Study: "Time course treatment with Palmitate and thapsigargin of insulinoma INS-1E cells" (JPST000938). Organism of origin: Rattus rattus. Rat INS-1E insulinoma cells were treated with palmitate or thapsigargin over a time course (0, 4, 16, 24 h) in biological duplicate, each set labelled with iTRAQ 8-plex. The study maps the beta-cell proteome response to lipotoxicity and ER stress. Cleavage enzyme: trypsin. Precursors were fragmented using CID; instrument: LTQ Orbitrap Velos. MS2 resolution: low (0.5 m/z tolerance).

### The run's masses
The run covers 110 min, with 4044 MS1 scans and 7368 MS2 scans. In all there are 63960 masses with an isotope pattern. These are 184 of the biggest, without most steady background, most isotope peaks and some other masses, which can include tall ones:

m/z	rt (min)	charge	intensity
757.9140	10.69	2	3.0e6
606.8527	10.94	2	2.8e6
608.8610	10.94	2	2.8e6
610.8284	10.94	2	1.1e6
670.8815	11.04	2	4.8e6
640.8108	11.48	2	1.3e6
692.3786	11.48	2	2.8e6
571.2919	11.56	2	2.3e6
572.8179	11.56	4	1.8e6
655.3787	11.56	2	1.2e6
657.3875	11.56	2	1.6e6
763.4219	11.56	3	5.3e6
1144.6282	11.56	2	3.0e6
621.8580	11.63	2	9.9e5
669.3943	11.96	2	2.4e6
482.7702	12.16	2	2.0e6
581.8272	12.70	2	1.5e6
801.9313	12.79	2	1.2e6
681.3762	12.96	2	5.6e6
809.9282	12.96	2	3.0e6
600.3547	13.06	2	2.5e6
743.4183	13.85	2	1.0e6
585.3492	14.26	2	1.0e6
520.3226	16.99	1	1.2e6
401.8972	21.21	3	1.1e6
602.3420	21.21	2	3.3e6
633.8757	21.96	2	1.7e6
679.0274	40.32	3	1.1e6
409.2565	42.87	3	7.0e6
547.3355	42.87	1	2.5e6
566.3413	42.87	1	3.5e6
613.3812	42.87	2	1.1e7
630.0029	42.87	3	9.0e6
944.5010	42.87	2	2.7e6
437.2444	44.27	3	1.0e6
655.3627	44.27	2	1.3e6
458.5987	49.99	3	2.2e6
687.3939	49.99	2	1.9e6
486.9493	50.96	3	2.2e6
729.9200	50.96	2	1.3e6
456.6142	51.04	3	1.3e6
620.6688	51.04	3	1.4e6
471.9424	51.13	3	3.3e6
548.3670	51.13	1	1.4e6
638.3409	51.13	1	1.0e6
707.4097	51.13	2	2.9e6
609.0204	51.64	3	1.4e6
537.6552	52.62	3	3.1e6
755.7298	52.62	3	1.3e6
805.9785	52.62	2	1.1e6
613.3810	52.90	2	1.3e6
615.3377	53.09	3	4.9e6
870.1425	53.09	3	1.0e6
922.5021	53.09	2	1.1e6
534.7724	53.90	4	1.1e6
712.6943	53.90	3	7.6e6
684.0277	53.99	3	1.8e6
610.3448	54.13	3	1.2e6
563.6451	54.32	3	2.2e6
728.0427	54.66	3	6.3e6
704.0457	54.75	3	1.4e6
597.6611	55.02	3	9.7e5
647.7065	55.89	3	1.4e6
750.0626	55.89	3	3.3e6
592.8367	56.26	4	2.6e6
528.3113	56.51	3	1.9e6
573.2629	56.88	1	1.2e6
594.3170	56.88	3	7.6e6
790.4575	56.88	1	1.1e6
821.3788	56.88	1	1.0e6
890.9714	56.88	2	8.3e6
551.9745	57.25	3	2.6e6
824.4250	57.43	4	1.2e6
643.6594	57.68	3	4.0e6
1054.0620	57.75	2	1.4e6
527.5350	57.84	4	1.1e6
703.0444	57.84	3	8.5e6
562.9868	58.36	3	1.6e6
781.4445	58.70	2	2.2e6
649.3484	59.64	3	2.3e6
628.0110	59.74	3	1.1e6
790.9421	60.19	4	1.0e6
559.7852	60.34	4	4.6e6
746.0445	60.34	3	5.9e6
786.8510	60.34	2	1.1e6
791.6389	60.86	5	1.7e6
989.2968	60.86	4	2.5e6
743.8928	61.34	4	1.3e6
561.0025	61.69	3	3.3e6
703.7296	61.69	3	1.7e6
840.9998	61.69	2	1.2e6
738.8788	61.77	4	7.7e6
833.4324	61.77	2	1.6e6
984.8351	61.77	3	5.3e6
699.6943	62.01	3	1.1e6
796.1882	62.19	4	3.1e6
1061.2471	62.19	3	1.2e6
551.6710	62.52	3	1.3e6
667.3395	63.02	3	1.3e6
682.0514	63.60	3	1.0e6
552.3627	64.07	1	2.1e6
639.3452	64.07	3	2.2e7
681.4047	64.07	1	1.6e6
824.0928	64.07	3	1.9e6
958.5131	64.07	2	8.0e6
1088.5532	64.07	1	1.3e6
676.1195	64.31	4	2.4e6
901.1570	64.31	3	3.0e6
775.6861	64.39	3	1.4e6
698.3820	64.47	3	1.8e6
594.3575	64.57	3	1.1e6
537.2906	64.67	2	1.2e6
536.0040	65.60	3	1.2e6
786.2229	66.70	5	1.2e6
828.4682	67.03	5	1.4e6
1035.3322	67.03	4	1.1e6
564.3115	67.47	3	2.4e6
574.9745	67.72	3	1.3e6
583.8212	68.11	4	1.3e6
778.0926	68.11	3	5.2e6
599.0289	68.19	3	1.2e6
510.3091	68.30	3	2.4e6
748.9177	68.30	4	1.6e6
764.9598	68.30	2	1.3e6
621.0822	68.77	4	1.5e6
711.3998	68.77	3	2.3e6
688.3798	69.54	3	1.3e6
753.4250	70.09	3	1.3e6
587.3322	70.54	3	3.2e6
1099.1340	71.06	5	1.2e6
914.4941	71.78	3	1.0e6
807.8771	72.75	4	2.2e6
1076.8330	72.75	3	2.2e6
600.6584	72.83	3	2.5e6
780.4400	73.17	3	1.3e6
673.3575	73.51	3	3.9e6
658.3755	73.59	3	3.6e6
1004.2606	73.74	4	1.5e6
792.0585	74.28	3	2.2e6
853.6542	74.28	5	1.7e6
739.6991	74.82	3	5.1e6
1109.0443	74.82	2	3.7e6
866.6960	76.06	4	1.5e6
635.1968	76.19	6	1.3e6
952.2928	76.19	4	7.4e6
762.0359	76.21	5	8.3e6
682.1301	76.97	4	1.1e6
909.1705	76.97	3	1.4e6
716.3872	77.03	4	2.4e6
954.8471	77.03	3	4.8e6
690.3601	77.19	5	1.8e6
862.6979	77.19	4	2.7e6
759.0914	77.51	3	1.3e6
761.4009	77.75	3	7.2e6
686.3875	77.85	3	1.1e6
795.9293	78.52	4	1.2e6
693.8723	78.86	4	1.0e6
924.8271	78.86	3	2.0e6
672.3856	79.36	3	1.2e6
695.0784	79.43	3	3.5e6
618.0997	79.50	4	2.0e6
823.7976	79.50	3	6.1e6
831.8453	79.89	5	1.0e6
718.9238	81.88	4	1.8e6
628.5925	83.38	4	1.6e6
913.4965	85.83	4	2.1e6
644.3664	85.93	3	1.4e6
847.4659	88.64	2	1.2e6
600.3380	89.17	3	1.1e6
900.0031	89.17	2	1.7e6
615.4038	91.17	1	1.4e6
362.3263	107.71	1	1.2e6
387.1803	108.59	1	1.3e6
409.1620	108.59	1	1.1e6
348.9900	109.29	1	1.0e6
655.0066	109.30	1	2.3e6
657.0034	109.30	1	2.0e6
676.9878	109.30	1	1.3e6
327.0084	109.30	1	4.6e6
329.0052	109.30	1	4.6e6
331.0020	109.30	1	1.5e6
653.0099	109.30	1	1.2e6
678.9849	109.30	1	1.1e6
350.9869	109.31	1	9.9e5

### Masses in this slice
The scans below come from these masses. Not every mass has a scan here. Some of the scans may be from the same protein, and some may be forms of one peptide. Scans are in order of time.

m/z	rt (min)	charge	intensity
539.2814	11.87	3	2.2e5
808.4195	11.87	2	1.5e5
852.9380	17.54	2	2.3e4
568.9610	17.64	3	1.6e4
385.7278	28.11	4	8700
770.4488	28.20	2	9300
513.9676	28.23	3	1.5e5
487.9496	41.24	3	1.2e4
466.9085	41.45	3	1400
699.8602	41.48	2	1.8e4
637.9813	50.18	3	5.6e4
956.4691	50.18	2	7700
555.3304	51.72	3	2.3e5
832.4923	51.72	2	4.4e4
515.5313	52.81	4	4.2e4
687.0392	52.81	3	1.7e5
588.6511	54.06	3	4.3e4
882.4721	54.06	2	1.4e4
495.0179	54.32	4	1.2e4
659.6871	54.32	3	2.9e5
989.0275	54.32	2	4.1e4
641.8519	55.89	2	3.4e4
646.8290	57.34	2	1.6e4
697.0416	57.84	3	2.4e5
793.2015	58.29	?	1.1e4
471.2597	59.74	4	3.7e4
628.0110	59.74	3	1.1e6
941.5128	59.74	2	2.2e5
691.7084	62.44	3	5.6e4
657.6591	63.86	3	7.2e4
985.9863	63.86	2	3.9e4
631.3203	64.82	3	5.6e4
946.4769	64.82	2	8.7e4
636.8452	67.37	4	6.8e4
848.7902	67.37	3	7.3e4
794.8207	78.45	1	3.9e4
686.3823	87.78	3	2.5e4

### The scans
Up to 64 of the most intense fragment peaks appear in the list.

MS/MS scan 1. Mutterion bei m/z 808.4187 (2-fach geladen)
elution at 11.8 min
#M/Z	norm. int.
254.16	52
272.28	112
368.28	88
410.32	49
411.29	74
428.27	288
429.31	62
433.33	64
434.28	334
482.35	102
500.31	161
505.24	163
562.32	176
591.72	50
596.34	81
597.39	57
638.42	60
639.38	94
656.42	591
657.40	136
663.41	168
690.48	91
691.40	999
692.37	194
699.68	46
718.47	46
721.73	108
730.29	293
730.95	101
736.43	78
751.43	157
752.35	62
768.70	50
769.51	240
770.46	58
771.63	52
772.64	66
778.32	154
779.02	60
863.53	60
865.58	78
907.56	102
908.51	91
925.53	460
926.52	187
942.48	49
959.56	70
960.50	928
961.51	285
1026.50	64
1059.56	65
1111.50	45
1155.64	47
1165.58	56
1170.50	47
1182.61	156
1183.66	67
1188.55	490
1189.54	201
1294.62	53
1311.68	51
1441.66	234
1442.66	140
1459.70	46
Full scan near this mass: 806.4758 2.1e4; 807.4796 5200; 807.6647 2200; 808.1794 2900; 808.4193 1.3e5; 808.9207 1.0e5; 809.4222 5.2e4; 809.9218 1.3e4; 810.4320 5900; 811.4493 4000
Possible identities: {"[+304.2054]-EAGEPGDVEPRR": "99%"}
Peak annotations:
m/z 410.32: y3-H2O
m/z 411.29: y3-NH3
m/z 428.27: y3
m/z 429.31: y3 isotope
m/z 434.28: b1
m/z 505.24: b2
m/z 562.32: b3
m/z 591.72: y11^2
m/z 638.42: y5-H2O
m/z 639.38: y5-NH3
m/z 656.42: y5
m/z 657.40: y5 isotope
m/z 663.41: a4
m/z 691.40: b4
m/z 692.37: b4 isotope
m/z 907.56: y8-H2O
m/z 925.53: y8
m/z 926.52: y8 isotope
m/z 942.48: b7-H2O
m/z 960.50: b7
m/z 961.51: b7 isotope
m/z 1059.56: b8
m/z 1111.50: y10
m/z 1165.58: y11-NH3
m/z 1170.50: b9-H2O
m/z 1182.61: y11
m/z 1183.66: y11 isotope
m/z 1188.55: b9
m/z 1189.54: b9 isotope
m/z 1441.66: b11
m/z 1442.66: b11 isotope

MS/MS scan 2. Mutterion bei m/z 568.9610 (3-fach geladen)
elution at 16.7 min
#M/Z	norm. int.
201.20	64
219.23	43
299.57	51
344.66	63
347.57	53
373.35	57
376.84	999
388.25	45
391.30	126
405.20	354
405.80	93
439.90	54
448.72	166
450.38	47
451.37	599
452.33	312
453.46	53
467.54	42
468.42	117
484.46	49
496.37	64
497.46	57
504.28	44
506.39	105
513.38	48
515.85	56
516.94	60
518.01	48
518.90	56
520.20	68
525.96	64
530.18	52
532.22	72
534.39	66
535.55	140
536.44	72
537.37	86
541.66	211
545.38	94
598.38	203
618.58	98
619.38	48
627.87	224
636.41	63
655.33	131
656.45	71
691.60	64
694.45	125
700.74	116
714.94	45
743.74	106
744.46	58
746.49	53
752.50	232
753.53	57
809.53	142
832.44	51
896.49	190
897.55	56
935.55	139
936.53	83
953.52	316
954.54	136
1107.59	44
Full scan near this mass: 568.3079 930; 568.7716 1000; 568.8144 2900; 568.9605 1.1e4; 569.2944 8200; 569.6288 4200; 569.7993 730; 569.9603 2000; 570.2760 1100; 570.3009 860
Possible identities: {"[+304.2054]-M[+15.9949]IEDSGPGM[+15.9949]K[+304.2054]": "99%"}
Peak annotations:
m/z 376.84: y4^2
m/z 405.20: y5^2
m/z 448.72: y6^2 or b5^2
m/z 451.37: y1
m/z 468.42: b6-H2O^2
m/z 506.39: y7^2
m/z 516.94: b7-H2O^2
m/z 525.96: b7^2
m/z 537.37: a2
m/z 545.38: b8-H2O^2
m/z 598.38: y2
m/z 655.33: y3
m/z 656.45: y3 isotope
m/z 694.45: b3
m/z 752.50: y4
m/z 753.53: y4 isotope
m/z 809.53: y5 or b4
m/z 896.49: b5 or y6
m/z 935.55: b6-H2O
m/z 936.53: b6-H2O isotope
m/z 953.52: b6
m/z 954.54: b6 isotope
m/z 1107.59: b8

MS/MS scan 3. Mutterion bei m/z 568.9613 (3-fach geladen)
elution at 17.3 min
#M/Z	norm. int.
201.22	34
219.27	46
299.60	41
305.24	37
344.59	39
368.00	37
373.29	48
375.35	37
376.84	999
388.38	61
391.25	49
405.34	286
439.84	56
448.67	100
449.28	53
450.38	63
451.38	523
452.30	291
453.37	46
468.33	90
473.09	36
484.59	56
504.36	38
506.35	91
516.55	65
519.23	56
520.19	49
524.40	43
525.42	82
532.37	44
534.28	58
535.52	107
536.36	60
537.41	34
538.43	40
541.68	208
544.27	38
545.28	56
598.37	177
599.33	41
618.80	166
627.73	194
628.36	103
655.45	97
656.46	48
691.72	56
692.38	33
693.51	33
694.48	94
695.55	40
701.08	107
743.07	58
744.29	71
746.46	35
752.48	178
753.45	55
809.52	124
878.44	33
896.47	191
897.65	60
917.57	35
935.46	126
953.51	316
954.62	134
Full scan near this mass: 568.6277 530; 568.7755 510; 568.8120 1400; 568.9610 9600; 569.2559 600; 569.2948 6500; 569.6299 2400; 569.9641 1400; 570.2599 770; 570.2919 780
The same precursor as scan 2. Recurring here: that scan's b6, y1, y2, y3, y4, y4^2, y5^2 and y7^2.
Possible identities: {"[+304.2054]-M[+15.9949]IEDSGPGM[+15.9949]K[+304.2054]": "99%"}
Peak annotations:
m/z 376.84: y4^2
m/z 405.34: y5^2
m/z 448.67: b5^2 or y6^2
m/z 451.38: y1
m/z 468.33: b6-H2O^2
m/z 506.35: y7^2
m/z 598.37: y2
m/z 599.33: y2 isotope
m/z 627.73: b9^2 or y9^2
m/z 655.45: y3
m/z 656.46: y3 isotope
m/z 694.48: b3
m/z 695.55: b3 isotope
m/z 752.48: y4
m/z 753.45: y4 isotope
m/z 809.52: y5 or b4
m/z 896.47: b5 or y6
m/z 935.46: b6-H2O
m/z 953.51: b6
m/z 954.62: b6 isotope

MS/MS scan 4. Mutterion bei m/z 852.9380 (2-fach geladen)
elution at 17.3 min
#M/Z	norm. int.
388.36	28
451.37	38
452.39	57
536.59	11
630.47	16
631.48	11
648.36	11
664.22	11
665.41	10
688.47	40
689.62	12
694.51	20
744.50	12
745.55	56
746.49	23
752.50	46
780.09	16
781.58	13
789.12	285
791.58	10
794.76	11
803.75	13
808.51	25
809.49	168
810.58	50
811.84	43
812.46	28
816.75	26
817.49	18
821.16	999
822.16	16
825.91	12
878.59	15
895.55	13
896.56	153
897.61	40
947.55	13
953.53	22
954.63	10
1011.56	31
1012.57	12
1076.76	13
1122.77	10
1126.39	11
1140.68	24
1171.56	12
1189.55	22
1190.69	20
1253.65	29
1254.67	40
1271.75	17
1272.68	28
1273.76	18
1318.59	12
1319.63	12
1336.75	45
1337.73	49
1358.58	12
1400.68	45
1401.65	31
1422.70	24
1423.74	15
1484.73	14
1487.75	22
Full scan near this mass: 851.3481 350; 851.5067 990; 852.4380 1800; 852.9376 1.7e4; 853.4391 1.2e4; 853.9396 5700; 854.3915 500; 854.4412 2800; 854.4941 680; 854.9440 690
Same neutral mass as scan 2, in a different charge state. Recurring here: that scan's b3, b6, y1 and y4.
Possible identities: {"[+304.2054]-M[+15.9949]IEDSGPGM[+15.9949]K[+304.2054]": "99%"}
Peak annotations:
m/z 451.37: y1
m/z 452.39: b1
m/z 694.51: b3
m/z 752.50: y4
m/z 809.49: b4 or y5
m/z 896.56: y6
m/z 897.61: y6 isotope
m/z 953.53: b6
m/z 954.63: b6 isotope
m/z 1011.56: y7
m/z 1012.57: y7 isotope
m/z 1140.68: y8
m/z 1253.65: y9
m/z 1254.67: b9

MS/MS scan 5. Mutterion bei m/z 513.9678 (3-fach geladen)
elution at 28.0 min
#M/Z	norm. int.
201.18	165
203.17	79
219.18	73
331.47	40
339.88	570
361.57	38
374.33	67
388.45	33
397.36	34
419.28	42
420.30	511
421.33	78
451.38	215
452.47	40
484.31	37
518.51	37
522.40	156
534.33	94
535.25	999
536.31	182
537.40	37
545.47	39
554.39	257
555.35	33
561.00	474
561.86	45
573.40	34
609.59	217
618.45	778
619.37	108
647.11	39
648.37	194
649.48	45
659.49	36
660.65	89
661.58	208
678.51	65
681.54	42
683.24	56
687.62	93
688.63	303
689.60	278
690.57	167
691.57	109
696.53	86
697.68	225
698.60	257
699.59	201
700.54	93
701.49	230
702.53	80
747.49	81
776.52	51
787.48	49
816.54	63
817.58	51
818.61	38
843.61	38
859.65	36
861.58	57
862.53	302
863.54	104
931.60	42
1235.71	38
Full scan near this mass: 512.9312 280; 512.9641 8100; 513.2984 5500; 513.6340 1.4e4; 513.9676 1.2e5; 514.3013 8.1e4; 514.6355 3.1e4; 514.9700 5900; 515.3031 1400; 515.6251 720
Possible identities: {"[+304.2054]-DDIVDRAK[+304.2054]": "99%"}
Peak annotations:
m/z 339.88: y3^2
m/z 397.36: y4^2
m/z 420.30: b1
m/z 421.33: b1 isotope
m/z 451.38: y1
m/z 452.47: y1 isotope
m/z 522.40: y2
m/z 535.25: b2
m/z 536.31: b2 isotope
m/z 545.47: b7^2
m/z 561.00: y7^2
m/z 648.37: b3
m/z 649.48: b3 isotope
m/z 661.58: y3-NH3
m/z 678.51: y3
m/z 747.49: b4
m/z 776.52: y4-NH3
m/z 862.53: b5
m/z 863.54: b5 isotope

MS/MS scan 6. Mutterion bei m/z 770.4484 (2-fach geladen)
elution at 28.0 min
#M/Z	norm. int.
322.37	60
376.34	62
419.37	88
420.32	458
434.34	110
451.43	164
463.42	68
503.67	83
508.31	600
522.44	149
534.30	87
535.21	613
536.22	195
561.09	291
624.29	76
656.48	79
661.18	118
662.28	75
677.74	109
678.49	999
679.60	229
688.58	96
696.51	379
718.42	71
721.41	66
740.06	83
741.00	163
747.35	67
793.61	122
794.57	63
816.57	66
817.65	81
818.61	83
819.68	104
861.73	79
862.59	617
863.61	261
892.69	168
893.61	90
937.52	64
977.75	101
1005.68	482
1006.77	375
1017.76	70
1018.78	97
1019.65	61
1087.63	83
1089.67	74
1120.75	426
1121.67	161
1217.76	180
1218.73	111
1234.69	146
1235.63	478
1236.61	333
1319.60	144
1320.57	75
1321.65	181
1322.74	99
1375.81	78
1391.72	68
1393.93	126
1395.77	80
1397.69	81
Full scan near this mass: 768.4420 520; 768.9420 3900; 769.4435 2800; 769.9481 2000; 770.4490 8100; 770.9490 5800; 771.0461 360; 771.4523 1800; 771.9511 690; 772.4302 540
The same neutral mass as scan 5, at another charge and at about the same time. The peaks in common include scan 5's b1, b2, b4, b5, y1, y2, y3 and y7^2.
Possible identities: {"[+304.2054]-DDIVDRAK[+304.2054]": "99%"}
Peak annotations:
m/z 420.32: b1
m/z 434.34: y1-NH3
m/z 451.43: y1
m/z 503.67: y6^2
m/z 522.44: y2
m/z 535.21: b2
m/z 536.22: b2 isotope
m/z 561.09: y7^2
m/z 678.49: y3
m/z 679.60: y3 isotope
m/z 747.35: b4
m/z 793.61: y4
m/z 794.57: y4 isotope
m/z 862.59: b5
m/z 863.61: b5 isotope
m/z 892.69: y5
m/z 893.61: y5 isotope
m/z 1005.68: y6
m/z 1006.77: y6 isotope
m/z 1089.67: b7
m/z 1120.75: y7
m/z 1121.67: y7 isotope

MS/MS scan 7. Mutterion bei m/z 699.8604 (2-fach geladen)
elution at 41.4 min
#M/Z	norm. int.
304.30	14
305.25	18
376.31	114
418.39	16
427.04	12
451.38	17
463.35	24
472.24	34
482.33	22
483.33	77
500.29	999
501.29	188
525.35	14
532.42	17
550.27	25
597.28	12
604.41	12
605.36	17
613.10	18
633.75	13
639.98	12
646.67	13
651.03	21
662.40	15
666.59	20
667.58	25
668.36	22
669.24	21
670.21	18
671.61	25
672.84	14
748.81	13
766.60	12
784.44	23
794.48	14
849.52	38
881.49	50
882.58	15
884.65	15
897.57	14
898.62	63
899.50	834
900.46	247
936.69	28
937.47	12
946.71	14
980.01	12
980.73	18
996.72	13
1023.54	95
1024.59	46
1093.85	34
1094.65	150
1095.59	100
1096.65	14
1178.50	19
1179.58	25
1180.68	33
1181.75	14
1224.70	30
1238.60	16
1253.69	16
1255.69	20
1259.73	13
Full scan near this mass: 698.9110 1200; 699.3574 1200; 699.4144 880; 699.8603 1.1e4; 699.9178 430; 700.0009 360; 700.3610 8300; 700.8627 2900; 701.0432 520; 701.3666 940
Possible identities: {"[+304.2054]-ASSFSDPVER": "99%"}
Peak annotations:
m/z 376.31: b1
m/z 463.35: b2
m/z 482.33: y4-H2O
m/z 483.33: y4-NH3
m/z 500.29: y4
m/z 501.29: y4 isotope
m/z 550.27: b3
m/z 784.44: b5
m/z 849.52: y7
m/z 881.49: b6-H2O
m/z 882.58: b6-H2O isotope
m/z 899.50: b6
m/z 900.46: b6 isotope
m/z 1023.54: y9
m/z 1024.59: y9 isotope
m/z 1224.70: b9

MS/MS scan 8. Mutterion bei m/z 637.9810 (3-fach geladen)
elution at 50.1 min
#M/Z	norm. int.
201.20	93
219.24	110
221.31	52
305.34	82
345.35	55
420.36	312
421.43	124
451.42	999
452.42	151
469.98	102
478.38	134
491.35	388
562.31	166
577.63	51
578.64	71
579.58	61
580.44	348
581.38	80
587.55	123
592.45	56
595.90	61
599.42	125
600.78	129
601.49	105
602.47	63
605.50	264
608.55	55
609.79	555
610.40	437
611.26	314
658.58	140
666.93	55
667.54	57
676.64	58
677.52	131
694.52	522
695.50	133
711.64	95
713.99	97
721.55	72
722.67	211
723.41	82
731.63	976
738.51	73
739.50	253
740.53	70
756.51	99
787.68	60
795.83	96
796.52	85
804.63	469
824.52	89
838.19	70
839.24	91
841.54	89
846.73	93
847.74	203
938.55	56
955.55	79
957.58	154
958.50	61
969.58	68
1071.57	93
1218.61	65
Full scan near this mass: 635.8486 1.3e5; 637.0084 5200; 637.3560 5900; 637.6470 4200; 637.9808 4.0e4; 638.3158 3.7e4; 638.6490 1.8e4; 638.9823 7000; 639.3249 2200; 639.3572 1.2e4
Possible identities: {"[+304.2054]-DAFTW[+31.9898]NM[+15.9949]NEK[+304.2054]": "90%"}
Peak annotations:
m/z 420.36: b1
m/z 421.43: b1 isotope
m/z 451.42: y1
m/z 452.42: y1 isotope
m/z 478.38: y5^2
m/z 491.35: b2
m/z 580.44: y2
m/z 581.38: y2 isotope
m/z 587.55: y6^2
m/z 600.78: b7-H2O^2
m/z 609.79: b7^2
m/z 666.93: b8^2
m/z 677.52: y3-NH3
m/z 694.52: y3
m/z 695.50: y3 isotope
m/z 711.64: y8^2
m/z 721.55: b4-H2O
m/z 722.67: b9-H2O^2
m/z 731.63: b9^2
m/z 739.50: b4
m/z 740.53: b4 isotope
m/z 824.52: y4-NH3
m/z 841.54: y4
m/z 938.55: y5-NH3
m/z 955.55: y5
m/z 957.58: b5
m/z 958.50: b5 isotope
m/z 1071.57: b6
m/z 1218.61: b7

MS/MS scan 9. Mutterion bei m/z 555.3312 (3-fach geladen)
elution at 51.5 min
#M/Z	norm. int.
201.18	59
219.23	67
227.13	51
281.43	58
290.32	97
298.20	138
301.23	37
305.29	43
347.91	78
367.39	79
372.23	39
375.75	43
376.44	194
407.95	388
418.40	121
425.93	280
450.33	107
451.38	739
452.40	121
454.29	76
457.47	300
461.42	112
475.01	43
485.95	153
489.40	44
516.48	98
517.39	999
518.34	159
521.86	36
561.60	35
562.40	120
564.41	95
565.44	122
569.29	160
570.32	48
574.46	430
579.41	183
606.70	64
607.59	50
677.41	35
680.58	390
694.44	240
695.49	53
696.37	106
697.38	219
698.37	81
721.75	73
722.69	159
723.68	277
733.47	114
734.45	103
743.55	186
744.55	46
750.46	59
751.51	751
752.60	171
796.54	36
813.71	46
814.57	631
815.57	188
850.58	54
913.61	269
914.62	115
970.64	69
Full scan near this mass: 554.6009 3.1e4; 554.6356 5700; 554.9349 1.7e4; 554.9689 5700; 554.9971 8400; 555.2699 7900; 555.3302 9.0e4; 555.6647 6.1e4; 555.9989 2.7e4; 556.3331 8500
Possible identities: {"[+304.2054]-LVPEAVGDQK[+304.2054]": "99%"}
Peak annotations:
m/z 290.32: y2^2
m/z 347.91: y3^2
m/z 376.44: y4^2
m/z 407.95: b5^2
m/z 418.40: b1
m/z 425.93: y5^2
m/z 451.38: y1
m/z 452.40: y1 isotope
m/z 457.47: b6^2
m/z 461.42: y6^2
m/z 485.95: b7^2
m/z 489.40: a2
m/z 517.39: b2
m/z 518.34: b2 isotope
m/z 562.40: y2-NH3
m/z 565.44: y8-H2O^2
m/z 574.46: y8^2
m/z 579.41: y2
m/z 677.41: y3-NH3
m/z 694.44: y3
m/z 695.49: y3 isotope
m/z 733.47: y4-H2O
m/z 743.55: b4
m/z 744.55: b4 isotope
m/z 751.51: y4
m/z 752.60: y4 isotope
m/z 796.54: b5-H2O
m/z 814.57: b5
m/z 815.57: b5 isotope
m/z 850.58: y5
m/z 913.61: b6
m/z 914.62: b6 isotope
m/z 970.64: b7

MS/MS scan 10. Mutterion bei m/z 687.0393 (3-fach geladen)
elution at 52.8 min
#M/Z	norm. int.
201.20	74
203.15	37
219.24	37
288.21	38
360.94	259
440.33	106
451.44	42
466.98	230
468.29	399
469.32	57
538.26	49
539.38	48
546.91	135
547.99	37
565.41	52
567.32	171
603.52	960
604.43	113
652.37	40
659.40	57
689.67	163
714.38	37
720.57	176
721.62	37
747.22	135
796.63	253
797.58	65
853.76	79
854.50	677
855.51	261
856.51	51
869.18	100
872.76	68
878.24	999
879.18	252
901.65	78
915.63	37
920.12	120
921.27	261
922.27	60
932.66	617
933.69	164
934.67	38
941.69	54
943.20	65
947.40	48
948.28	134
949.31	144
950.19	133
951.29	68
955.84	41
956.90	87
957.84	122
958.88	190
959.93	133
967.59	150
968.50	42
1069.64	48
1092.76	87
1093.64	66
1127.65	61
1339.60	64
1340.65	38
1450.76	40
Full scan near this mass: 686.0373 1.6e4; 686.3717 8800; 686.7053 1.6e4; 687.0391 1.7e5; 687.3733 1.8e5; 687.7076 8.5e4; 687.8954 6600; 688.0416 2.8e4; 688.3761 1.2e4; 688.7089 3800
Possible identities: {"[+304.2054]-YVDGDLC[+57.0215]PDK[+304.2054]IR": "99%"}
Peak annotations:
m/z 288.21: y2
m/z 360.94: y3^2
m/z 440.33: a1
m/z 466.98: y5^2
m/z 468.29: b1
m/z 469.32: b1 isotope
m/z 546.91: y6^2
m/z 567.32: b2
m/z 603.52: y7^2
m/z 689.67: y9^2
m/z 720.57: y3
m/z 721.62: y3 isotope
m/z 747.22: y10^2
m/z 796.63: y11^2
m/z 854.50: b5
m/z 855.51: b5 isotope
m/z 915.63: y5-NH3
m/z 932.66: y5
m/z 933.69: y5 isotope
m/z 943.20: b11^2
m/z 967.59: b6
m/z 968.50: b6 isotope
m/z 1092.76: y6
m/z 1093.64: y6 isotope
m/z 1127.65: b7
m/z 1339.60: b9
m/z 1340.65: b9 isotope

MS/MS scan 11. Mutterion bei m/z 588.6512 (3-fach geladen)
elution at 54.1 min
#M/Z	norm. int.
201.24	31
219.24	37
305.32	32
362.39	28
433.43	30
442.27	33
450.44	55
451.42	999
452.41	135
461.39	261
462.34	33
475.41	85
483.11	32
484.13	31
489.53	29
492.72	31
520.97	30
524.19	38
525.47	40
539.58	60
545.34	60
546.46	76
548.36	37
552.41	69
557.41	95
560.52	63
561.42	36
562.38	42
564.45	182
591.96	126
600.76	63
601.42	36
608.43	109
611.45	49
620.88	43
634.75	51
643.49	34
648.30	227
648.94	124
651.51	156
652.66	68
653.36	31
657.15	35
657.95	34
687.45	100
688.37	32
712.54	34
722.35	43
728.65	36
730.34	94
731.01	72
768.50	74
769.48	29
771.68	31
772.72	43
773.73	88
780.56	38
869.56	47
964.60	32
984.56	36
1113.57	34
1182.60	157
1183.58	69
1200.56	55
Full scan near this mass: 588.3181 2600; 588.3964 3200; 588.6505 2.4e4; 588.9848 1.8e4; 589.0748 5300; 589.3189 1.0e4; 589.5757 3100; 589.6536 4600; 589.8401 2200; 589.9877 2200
Possible identities: {"[+304.2054]-GVFC[+57.0215]TDESIK[+304.2054]": "99%"}
Peak annotations:
m/z 362.39: b1
m/z 451.42: y1
m/z 452.41: y1 isotope
m/z 461.39: b2
m/z 462.34: b2 isotope
m/z 546.46: y2-H2O
m/z 548.36: b7-H2O^2
m/z 557.41: b7^2
m/z 564.45: y2
m/z 591.96: b8-H2O^2
m/z 608.43: b3
m/z 648.30: b9-H2O^2
m/z 651.51: y3
m/z 652.66: y3 isotope
m/z 768.50: b4
m/z 769.48: b4 isotope
m/z 780.56: y4
m/z 869.56: b5
m/z 984.56: b6
m/z 1113.57: b7
m/z 1182.60: b8-H2O
m/z 1183.58: b8-H2O isotope
m/z 1200.56: b8

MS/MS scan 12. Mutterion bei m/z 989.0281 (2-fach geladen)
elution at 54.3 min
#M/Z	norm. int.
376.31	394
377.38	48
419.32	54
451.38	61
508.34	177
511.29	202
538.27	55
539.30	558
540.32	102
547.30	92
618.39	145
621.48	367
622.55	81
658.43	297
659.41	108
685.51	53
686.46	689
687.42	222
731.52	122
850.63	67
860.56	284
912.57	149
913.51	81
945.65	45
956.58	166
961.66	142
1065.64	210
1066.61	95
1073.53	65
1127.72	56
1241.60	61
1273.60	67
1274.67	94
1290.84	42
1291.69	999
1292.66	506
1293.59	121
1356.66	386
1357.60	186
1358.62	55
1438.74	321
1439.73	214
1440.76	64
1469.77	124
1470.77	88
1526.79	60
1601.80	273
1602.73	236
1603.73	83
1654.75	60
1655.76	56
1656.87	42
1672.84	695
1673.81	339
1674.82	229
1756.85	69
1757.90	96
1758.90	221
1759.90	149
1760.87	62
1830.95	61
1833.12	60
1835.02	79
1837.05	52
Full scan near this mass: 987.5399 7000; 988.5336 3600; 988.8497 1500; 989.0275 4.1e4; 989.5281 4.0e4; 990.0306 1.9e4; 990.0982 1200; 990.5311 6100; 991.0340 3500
Possible identities: {"[+304.2054]-AYFPESQNDIGK[+304.2054]": "99%"}
Peak annotations:
m/z 376.31: b1
m/z 377.38: b1 isotope
m/z 451.38: y1
m/z 508.34: y2
m/z 511.29: a2
m/z 539.30: b2
m/z 540.32: b2 isotope
m/z 621.48: y3
m/z 622.55: y3 isotope
m/z 658.43: a3
m/z 686.46: b3
m/z 687.42: b3 isotope
m/z 850.63: y5
m/z 912.57: b5
m/z 913.51: b5 isotope
m/z 1065.64: y7
m/z 1066.61: y7 isotope
m/z 1127.72: b7
m/z 1241.60: b8
m/z 1273.60: y9-H2O
m/z 1274.67: y9-NH3
m/z 1291.69: y9
m/z 1292.66: y9 isotope
m/z 1356.66: b9
m/z 1357.60: b9 isotope
m/z 1438.74: y10
m/z 1439.73: y10 isotope
m/z 1469.77: b10
m/z 1470.77: b10 isotope
m/z 1526.79: b11
m/z 1601.80: y11
m/z 1602.73: y11 isotope

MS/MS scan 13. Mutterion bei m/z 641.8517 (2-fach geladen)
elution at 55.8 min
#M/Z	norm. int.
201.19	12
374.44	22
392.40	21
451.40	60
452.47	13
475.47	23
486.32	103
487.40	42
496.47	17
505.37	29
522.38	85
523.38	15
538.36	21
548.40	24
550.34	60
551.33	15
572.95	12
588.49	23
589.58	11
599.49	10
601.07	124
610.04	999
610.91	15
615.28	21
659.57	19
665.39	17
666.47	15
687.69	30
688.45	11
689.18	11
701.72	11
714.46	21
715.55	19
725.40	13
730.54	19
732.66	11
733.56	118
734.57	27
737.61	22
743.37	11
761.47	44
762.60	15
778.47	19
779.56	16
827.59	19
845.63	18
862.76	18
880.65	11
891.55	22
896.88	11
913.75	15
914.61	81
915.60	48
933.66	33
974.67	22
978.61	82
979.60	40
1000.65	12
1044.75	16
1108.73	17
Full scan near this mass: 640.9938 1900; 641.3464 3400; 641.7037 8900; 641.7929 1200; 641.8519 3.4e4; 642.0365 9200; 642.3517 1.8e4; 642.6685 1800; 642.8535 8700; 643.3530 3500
Possible identities: {"[+304.2054]-SILDM[+15.9949]VER": "90%"}
Peak annotations:
m/z 392.40: b1
m/z 505.37: b2
m/z 550.34: y4
m/z 551.33: y4 isotope
m/z 733.56: b4
m/z 734.57: b4 isotope
m/z 761.47: y6-NH3
m/z 762.60: y6-NH3 isotope
m/z 891.55: y7
m/z 979.60: b6

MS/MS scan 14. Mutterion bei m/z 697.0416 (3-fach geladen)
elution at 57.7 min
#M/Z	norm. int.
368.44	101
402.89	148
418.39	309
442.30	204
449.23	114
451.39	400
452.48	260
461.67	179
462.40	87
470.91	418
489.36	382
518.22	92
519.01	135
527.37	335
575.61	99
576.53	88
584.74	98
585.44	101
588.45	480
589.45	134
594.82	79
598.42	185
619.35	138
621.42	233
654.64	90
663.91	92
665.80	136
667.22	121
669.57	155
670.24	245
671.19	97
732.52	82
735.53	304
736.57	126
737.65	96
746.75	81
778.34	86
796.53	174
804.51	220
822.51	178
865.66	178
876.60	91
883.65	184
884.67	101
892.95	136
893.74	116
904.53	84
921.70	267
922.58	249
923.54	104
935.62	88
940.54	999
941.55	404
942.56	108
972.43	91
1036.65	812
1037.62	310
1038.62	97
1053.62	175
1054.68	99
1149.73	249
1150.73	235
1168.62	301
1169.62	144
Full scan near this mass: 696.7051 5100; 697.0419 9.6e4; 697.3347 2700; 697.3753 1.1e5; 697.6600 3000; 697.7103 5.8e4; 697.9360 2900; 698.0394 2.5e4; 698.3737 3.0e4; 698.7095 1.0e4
Possible identities: {"[+304.2054]-M[+15.9949]TGWSGLFIEVPLYR": "50%", "something else": "50%"}
Peak annotations:
m/z 451.39: y3
m/z 470.91: b6^2
m/z 519.01: y8^2
m/z 527.37: b7^2
m/z 575.61: y9^2
m/z 594.82: y10-H2O^2
m/z 796.53: b4
m/z 876.60: b13^2
m/z 883.65: b5
m/z 884.67: b5 isotope
m/z 940.54: b6
m/z 941.55: b6 isotope
m/z 1036.65: y8
m/z 1037.62: y8 isotope
m/z 1053.62: b7
m/z 1054.68: b7 isotope
m/z 1149.73: y9

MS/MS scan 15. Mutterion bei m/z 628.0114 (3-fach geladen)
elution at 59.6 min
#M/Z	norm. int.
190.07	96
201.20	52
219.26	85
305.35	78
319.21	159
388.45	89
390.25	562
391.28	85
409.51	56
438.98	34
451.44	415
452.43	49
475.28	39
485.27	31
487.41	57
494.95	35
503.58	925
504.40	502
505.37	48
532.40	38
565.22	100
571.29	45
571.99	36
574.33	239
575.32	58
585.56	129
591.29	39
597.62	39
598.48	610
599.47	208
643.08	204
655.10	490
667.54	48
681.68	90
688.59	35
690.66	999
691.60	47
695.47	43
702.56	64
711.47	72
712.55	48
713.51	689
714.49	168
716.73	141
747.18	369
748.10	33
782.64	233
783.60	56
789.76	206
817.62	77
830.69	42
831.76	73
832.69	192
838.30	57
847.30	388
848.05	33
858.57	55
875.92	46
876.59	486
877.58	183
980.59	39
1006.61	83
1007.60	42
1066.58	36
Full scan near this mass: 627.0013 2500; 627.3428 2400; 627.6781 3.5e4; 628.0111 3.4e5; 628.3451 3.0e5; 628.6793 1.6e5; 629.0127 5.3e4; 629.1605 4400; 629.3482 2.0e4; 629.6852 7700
Possible identities: {"[+42.0106]-M[+15.9949]EAIAK[+304.2054]YDFK[+304.2054]": "99%"}
Peak annotations:
m/z 190.07: b1
m/z 319.21: b2
m/z 390.25: b3
m/z 391.28: b3 isotope
m/z 438.98: y4^2
m/z 451.44: y1
m/z 452.43: y1 isotope
m/z 475.28: a4
m/z 485.27: b4-H2O
m/z 565.22: y9^3
m/z 574.33: b5
m/z 575.32: b5 isotope
m/z 585.56: b7^2
m/z 598.48: y2
m/z 599.47: y2 isotope
m/z 643.08: b8^2
m/z 655.10: y5^2
m/z 681.68: y6-H2O^2
m/z 690.66: y6^2
m/z 695.47: y3-H2O
m/z 713.51: y3
m/z 714.49: y3 isotope
m/z 716.73: b9^2
m/z 747.18: y7^2
m/z 782.64: y8^2
m/z 847.30: y9^2
m/z 858.57: y4-H2O
m/z 876.59: y4
m/z 877.58: y4 isotope
m/z 1006.61: b6
m/z 1007.60: b6 isotope

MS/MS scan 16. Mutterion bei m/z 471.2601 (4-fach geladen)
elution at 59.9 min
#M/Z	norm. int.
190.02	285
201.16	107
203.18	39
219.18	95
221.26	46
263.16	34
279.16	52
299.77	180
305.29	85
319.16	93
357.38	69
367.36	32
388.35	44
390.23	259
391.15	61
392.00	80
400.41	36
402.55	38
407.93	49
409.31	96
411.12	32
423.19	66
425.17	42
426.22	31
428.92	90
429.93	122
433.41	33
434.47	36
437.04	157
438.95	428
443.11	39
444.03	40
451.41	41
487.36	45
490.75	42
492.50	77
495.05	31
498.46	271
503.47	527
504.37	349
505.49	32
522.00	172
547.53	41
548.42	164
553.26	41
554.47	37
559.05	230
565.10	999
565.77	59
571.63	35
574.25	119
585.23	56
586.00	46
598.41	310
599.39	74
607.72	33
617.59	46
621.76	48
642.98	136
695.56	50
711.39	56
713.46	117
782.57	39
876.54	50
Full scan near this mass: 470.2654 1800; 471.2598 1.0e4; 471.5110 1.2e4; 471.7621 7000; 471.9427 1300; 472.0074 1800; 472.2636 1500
Same neutral mass as scan 15, in a different charge state and at about the same time. The peaks in common include scan 15's b8^2, y1, y2, y3, y4, y4^2, y8^2 and y9^3.
Possible identities: {"[+42.0106]-M[+15.9949]EAIAK[+304.2054]YDFK[+304.2054]": "99%"}
Peak annotations:
m/z 190.02: b1
m/z 299.77: y2^2
m/z 319.16: b2
m/z 390.23: b3
m/z 391.15: b3 isotope
m/z 437.04: y5^3
m/z 438.95: y4^2
m/z 451.41: y1
m/z 498.46: y7^3
m/z 522.00: y8^3
m/z 565.10: y9^3
m/z 574.25: b5
m/z 598.41: y2
m/z 599.39: y2 isotope
m/z 642.98: b8^2
m/z 713.46: y3
m/z 782.57: y8^2
m/z 876.54: y4

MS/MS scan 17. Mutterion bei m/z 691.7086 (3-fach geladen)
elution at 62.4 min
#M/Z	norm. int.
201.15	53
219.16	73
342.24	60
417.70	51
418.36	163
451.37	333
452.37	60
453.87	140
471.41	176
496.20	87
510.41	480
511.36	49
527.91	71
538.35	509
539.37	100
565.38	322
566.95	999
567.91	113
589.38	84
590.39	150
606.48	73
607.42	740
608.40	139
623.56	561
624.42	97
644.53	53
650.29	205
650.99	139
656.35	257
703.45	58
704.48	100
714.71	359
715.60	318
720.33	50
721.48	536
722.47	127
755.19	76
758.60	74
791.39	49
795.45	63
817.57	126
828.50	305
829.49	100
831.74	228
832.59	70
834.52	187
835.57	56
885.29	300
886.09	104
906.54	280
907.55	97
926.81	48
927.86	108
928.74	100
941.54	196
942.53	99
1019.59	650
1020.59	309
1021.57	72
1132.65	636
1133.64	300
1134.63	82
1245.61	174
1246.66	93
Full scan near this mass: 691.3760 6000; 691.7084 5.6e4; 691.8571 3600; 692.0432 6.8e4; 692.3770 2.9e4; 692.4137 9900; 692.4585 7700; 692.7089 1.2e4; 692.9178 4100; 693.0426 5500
Possible identities: {"[+304.2054]-TEVPPLLLILDRC[+57.0215]DD": "80%", "[+304.2054]-DC[+57.0215]ASPALDAM[+15.9949]LRK[+304.2054] isolated at M+1": "10%"}
Different peptides fit this precursor.
Peak annotations under the best match:
m/z 453.87: y7^2
m/z 471.41: b6^2
m/z 510.41: y8^2
m/z 527.91: b7^2
m/z 565.38: y4
m/z 566.95: y9^2
m/z 606.48: a3
m/z 623.56: y10^2
m/z 703.45: a4
m/z 720.33: y12^2
m/z 755.19: b11^2
m/z 828.50: b5
m/z 829.49: b5 isotope
m/z 834.52: y14^2
m/z 906.54: y7
m/z 907.55: y7 isotope
m/z 941.54: b6
m/z 942.53: b6 isotope
m/z 1019.59: y8
m/z 1020.59: y8 isotope
m/z 1132.65: y9
m/z 1133.64: y9 isotope
m/z 1245.61: y10
m/z 1246.66: y10 isotope

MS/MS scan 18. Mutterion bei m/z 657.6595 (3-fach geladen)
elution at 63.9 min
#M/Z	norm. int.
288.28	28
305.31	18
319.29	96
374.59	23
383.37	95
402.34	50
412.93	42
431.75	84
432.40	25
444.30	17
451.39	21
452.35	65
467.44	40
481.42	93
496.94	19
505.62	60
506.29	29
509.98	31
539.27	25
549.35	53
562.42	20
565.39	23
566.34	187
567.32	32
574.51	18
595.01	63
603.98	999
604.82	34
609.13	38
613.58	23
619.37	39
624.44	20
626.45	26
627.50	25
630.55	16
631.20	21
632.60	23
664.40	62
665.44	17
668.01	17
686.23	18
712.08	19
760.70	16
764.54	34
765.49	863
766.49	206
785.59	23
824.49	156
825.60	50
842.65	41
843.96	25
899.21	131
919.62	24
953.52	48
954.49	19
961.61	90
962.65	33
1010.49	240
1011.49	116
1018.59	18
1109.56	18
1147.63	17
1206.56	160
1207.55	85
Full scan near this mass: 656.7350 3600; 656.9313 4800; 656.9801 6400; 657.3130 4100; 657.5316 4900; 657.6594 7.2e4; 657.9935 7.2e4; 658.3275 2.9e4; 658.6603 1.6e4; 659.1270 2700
Possible identities: {"[+304.2054]-FNAQPVGEC[+57.0215]DFNIR": "99%"}
Peak annotations:
m/z 288.28: y2
m/z 319.29: b3^2
m/z 383.37: b4^2
m/z 402.34: y3
m/z 412.93: y6^2
m/z 431.75: b5^2
m/z 452.35: b1
m/z 481.42: b6^2
m/z 509.98: b7^2
m/z 565.39: b8-H2O^2
m/z 566.34: b2
m/z 567.32: b2 isotope
m/z 603.98: y10^2
m/z 619.37: b3-H2O
m/z 664.40: y5
m/z 665.44: y5 isotope
m/z 765.49: b4
m/z 766.49: b4 isotope
m/z 785.59: b11^2
m/z 824.49: y6
m/z 825.60: y6 isotope
m/z 842.65: b12^2
m/z 899.21: b13^2
m/z 953.52: y7
m/z 954.49: y7 isotope
m/z 961.61: b6
m/z 962.65: b6 isotope
m/z 1010.49: y8
m/z 1011.49: y8 isotope
m/z 1018.59: b7
m/z 1109.56: y9
m/z 1147.63: b8
m/z 1206.56: y10
m/z 1207.55: y10 isotope

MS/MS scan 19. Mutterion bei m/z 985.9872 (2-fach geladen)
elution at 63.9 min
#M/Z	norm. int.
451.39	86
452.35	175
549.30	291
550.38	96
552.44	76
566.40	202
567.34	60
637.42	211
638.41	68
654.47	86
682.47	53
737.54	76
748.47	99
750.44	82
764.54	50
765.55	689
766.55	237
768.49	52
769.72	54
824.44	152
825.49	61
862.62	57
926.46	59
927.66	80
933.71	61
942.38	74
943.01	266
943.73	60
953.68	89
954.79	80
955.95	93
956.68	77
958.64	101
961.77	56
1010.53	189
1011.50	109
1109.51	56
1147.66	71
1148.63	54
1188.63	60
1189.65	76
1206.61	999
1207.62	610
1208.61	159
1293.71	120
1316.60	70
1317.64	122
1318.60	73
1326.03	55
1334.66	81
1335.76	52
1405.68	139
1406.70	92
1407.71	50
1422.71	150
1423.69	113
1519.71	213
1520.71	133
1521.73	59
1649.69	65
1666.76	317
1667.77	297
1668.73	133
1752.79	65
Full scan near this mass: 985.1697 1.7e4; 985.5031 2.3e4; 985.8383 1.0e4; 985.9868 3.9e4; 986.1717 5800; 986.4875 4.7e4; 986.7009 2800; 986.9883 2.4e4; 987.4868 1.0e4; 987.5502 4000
Same neutral mass as scan 18, in a different charge state and at about the same time. Recurring here: scan 18's b2, b4, b6, b8, y6, y8, y9 and y10.
Possible identities: {"[+304.2054]-FNAQPVGEC[+57.0215]DFNIR": "99%"}
Peak annotations:
m/z 452.35: b1
m/z 549.30: b2-NH3 or y4
m/z 566.40: b2
m/z 567.34: b2 isotope
m/z 637.42: b3
m/z 638.41: b3 isotope
m/z 737.54: a4
m/z 748.47: b4-NH3
m/z 765.55: b4
m/z 766.55: b4 isotope
m/z 824.44: y6
m/z 825.49: y6 isotope
m/z 862.62: b5
m/z 933.71: a6
m/z 943.73: b6-H2O
m/z 961.77: b6
m/z 1010.53: y8
m/z 1011.50: y8 isotope
m/z 1109.51: y9
m/z 1147.66: b8
m/z 1148.63: b8 isotope
m/z 1188.63: y10-H2O
m/z 1189.65: y10-NH3
m/z 1206.61: y10
m/z 1207.62: y10 isotope
m/z 1316.60: y11-H2O
m/z 1317.64: y11-NH3
m/z 1318.60: y11-NH3 isotope
m/z 1334.66: y11
m/z 1335.76: y11 isotope
m/z 1405.68: y12
m/z 1406.70: y12 isotope
m/z 1422.71: b10
m/z 1423.69: b10 isotope
m/z 1519.71: y13
m/z 1520.71: y13 isotope
m/z 1666.76: b12-NH3
m/z 1667.77: b12-NH3 isotope

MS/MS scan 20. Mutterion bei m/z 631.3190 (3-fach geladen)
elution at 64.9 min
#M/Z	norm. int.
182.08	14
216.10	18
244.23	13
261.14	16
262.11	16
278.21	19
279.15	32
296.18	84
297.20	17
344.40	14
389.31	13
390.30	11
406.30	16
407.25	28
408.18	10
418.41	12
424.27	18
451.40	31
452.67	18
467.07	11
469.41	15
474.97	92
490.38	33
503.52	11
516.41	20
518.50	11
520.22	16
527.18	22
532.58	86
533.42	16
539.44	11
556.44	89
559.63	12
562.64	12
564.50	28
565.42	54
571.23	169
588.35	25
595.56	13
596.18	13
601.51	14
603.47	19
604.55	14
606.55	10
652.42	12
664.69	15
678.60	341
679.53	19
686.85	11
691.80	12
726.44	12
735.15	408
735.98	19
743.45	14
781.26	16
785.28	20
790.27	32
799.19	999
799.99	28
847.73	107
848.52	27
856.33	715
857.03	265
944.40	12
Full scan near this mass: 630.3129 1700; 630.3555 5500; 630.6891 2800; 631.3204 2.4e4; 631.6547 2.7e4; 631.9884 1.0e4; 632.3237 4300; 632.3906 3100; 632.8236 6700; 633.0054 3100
Possible identities: {"[+304.2054]-YRGPGIYEDLQNY": "99%"}
Peak annotations:
m/z 279.15: y2-NH3
m/z 296.18: y2
m/z 407.25: y3-NH3
m/z 408.18: y3-NH3 isotope
m/z 474.97: b6^2
m/z 556.44: b7^2
m/z 678.60: b9^2
m/z 735.15: b10^2
m/z 799.19: b11^2
m/z 856.33: b12^2

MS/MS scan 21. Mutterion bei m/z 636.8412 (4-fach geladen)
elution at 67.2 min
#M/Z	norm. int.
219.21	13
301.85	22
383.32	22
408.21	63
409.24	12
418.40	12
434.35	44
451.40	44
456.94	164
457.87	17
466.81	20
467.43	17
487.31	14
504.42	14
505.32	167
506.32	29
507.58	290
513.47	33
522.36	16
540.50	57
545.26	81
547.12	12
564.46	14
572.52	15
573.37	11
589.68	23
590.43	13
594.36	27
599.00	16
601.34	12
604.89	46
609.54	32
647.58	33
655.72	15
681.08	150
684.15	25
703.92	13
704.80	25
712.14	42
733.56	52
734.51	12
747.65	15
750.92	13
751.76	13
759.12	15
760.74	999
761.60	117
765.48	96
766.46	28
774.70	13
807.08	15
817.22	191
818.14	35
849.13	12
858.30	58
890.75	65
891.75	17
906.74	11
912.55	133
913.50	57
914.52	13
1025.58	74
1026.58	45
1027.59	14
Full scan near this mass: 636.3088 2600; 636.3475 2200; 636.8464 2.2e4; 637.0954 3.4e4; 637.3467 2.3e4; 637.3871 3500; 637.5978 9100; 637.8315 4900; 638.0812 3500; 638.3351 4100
Possible identities: {"[+304.2054]-EAPYM[+15.9949]LPEDVFVEK[+304.2054]PR": "90%"}
Peak annotations:
m/z 434.35: b1
m/z 456.94: b5^2
m/z 466.81: y5^2
m/z 505.32: b2
m/z 506.32: b2 isotope
m/z 507.58: y10^3
m/z 540.50: y6^2
m/z 545.26: y11^3
m/z 647.58: y8^2
m/z 681.08: y14^3
m/z 712.14: y9^2
m/z 733.56: b10^2
m/z 760.74: y10^2
m/z 765.48: b4
m/z 766.46: b4 isotope
m/z 817.22: y11^2
m/z 890.75: y12^2
m/z 912.55: b5
m/z 913.50: b5 isotope
m/z 1025.58: b6
m/z 1026.58: b6 isotope

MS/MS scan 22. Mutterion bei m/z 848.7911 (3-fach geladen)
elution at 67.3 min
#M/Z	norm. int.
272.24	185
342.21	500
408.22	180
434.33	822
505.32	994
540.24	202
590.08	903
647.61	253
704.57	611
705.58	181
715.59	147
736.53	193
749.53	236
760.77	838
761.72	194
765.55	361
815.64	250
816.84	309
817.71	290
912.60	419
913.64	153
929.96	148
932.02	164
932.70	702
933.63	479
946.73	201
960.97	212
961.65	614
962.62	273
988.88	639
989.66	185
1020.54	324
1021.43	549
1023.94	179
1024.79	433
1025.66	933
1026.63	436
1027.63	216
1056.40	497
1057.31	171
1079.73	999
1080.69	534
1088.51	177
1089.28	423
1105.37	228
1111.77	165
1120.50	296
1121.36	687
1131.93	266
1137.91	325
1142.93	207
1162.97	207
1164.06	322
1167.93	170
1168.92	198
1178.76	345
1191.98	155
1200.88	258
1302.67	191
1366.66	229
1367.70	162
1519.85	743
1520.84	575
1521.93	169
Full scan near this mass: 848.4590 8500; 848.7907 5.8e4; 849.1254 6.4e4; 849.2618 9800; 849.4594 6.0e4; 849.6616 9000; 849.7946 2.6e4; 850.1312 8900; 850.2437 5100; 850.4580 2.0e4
The same neutral mass as scan 21, in a different charge state and at about the same time. Recurring here: that scan's b1, b2, b4, b5, b6, y8^2, y10^2 and y11^2.
Possible identities: {"[+304.2054]-EAPYM[+15.9949]LPEDVFVEK[+304.2054]PR": "99%"}
Peak annotations:
m/z 272.24: y2
m/z 434.33: b1
m/z 505.32: b2
m/z 590.08: y7^2
m/z 647.61: y8^2
m/z 704.57: y3
m/z 705.58: y3 isotope
m/z 760.77: y10^2
m/z 765.55: b4
m/z 815.64: y4-H2O
m/z 816.84: y11^2
m/z 912.60: b5
m/z 913.64: b5 isotope
m/z 932.70: y5
m/z 933.63: y5 isotope
m/z 1020.54: y14^2
m/z 1025.66: b6
m/z 1026.63: b6 isotope
m/z 1056.40: y15^2
m/z 1079.73: y6
m/z 1080.69: y6 isotope
m/z 1178.76: y7
m/z 1366.66: b9
m/z 1367.70: b9 isotope
m/z 1519.85: y10
m/z 1520.84: y10 isotope

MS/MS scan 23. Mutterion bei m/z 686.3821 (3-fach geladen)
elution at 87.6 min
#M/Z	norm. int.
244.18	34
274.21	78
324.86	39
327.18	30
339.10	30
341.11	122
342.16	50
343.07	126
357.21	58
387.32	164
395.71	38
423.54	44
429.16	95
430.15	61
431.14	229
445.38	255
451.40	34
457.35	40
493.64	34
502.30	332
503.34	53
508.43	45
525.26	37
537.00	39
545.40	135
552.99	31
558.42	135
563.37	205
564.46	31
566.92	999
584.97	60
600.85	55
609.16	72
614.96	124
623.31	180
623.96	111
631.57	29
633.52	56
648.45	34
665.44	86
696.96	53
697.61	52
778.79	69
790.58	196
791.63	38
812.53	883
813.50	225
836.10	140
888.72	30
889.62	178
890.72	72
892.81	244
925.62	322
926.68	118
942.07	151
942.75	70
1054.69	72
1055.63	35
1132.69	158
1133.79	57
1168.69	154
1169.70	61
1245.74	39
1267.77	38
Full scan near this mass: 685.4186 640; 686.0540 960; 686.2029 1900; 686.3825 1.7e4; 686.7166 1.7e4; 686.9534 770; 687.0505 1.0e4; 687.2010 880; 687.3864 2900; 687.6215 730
Possible identities: none found

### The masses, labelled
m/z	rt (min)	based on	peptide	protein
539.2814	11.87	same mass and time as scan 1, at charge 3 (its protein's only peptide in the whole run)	[+304.2054]-EAGEPGDVEPRR	G3bp1 (rests on one peptide)
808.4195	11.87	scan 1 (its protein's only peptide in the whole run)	[+304.2054]-EAGEPGDVEPRR	G3bp1 (rests on one peptide)
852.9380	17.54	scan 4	[+304.2054]-M[+15.9949]IEDSGPGM[+15.9949]K[+304.2054]	Vps45
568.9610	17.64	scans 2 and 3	[+304.2054]-M[+15.9949]IEDSGPGM[+15.9949]K[+304.2054]	Vps45
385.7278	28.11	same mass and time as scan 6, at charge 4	[+304.2054]-DDIVDRAK[+304.2054]	Gars1
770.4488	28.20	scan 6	[+304.2054]-DDIVDRAK[+304.2054]	Gars1
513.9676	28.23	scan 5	[+304.2054]-DDIVDRAK[+304.2054]	Gars1
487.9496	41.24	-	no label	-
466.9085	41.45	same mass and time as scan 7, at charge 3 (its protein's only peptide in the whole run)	[+304.2054]-ASSFSDPVER	Osbpl1a (rests on one peptide)
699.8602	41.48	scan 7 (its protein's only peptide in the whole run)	[+304.2054]-ASSFSDPVER	Osbpl1a (rests on one peptide)
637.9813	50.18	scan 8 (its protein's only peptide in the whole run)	[+304.2054]-DAFTW[+31.9898]NM[+15.9949]NEK[+304.2054]	Smarcb1 (rests on one peptide)
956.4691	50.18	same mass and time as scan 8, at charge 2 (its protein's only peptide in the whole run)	[+304.2054]-DAFTW[+31.9898]NM[+15.9949]NEK[+304.2054]	Smarcb1 (rests on one peptide)
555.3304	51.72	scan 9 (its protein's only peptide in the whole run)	[+304.2054]-LVPEAVGDQK[+304.2054]	Cars1 (rests on one peptide)
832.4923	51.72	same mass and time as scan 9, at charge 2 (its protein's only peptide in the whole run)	[+304.2054]-LVPEAVGDQK[+304.2054]	Cars1 (rests on one peptide)
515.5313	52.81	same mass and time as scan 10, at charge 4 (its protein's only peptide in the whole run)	[+304.2054]-YVDGDLC[+57.0215]PDK[+304.2054]IR	Igf2r (rests on one peptide)
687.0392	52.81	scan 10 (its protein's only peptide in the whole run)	[+304.2054]-YVDGDLC[+57.0215]PDK[+304.2054]IR	Igf2r (rests on one peptide)
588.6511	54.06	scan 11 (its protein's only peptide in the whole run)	[+304.2054]-GVFC[+57.0215]TDESIK[+304.2054]	Plpp1 (rests on one peptide)
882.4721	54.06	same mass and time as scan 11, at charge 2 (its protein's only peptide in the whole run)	[+304.2054]-GVFC[+57.0215]TDESIK[+304.2054]	Plpp1 (rests on one peptide)
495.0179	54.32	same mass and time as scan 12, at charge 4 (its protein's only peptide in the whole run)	[+304.2054]-AYFPESQNDIGK[+304.2054]	Ank3 (rests on one peptide)
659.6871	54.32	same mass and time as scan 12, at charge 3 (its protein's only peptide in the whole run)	[+304.2054]-AYFPESQNDIGK[+304.2054]	Ank3 (rests on one peptide)
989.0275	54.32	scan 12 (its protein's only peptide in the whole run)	[+304.2054]-AYFPESQNDIGK[+304.2054]	Ank3 (rests on one peptide)
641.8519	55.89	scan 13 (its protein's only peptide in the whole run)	[+304.2054]-SILDM[+15.9949]VER	Kdm4b (rests on one peptide)
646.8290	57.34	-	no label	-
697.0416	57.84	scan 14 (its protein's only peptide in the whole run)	[+304.2054]-M[+15.9949]TGWSGLFIEVPLYR (only a guess)	Acoxl, if the peptide is right (rests on one peptide)
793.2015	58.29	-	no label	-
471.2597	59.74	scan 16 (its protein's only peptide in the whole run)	[+42.0106]-M[+15.9949]EAIAK[+304.2054]YDFK[+304.2054]	Grb2 (rests on one peptide)
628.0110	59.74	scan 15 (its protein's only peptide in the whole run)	[+42.0106]-M[+15.9949]EAIAK[+304.2054]YDFK[+304.2054]	Grb2 (rests on one peptide)
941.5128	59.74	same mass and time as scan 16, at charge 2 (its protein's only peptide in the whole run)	[+42.0106]-M[+15.9949]EAIAK[+304.2054]YDFK[+304.2054]	Grb2 (rests on one peptide)
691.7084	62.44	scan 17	[+304.2054]-TEVPPLLLILDRC[+57.0215]DD (uncertain)	Vps45, if the peptide is right
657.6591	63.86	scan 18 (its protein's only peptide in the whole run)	[+304.2054]-FNAQPVGEC[+57.0215]DFNIR	Rngtt (rests on one peptide)
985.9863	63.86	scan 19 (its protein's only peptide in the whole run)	[+304.2054]-FNAQPVGEC[+57.0215]DFNIR	Rngtt (rests on one peptide)
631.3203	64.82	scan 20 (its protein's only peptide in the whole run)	[+304.2054]-YRGPGIYEDLQNY	Tmx4 (rests on one peptide)
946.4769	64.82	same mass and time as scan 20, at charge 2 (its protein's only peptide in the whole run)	[+304.2054]-YRGPGIYEDLQNY	Tmx4 (rests on one peptide)
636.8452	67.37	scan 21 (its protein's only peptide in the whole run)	[+304.2054]-EAPYM[+15.9949]LPEDVFVEK[+304.2054]PR	Efr3b (rests on one peptide)
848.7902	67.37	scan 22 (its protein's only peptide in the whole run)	[+304.2054]-EAPYM[+15.9949]LPEDVFVEK[+304.2054]PR	Efr3b (rests on one peptide)
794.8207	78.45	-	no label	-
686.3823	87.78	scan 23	no label	-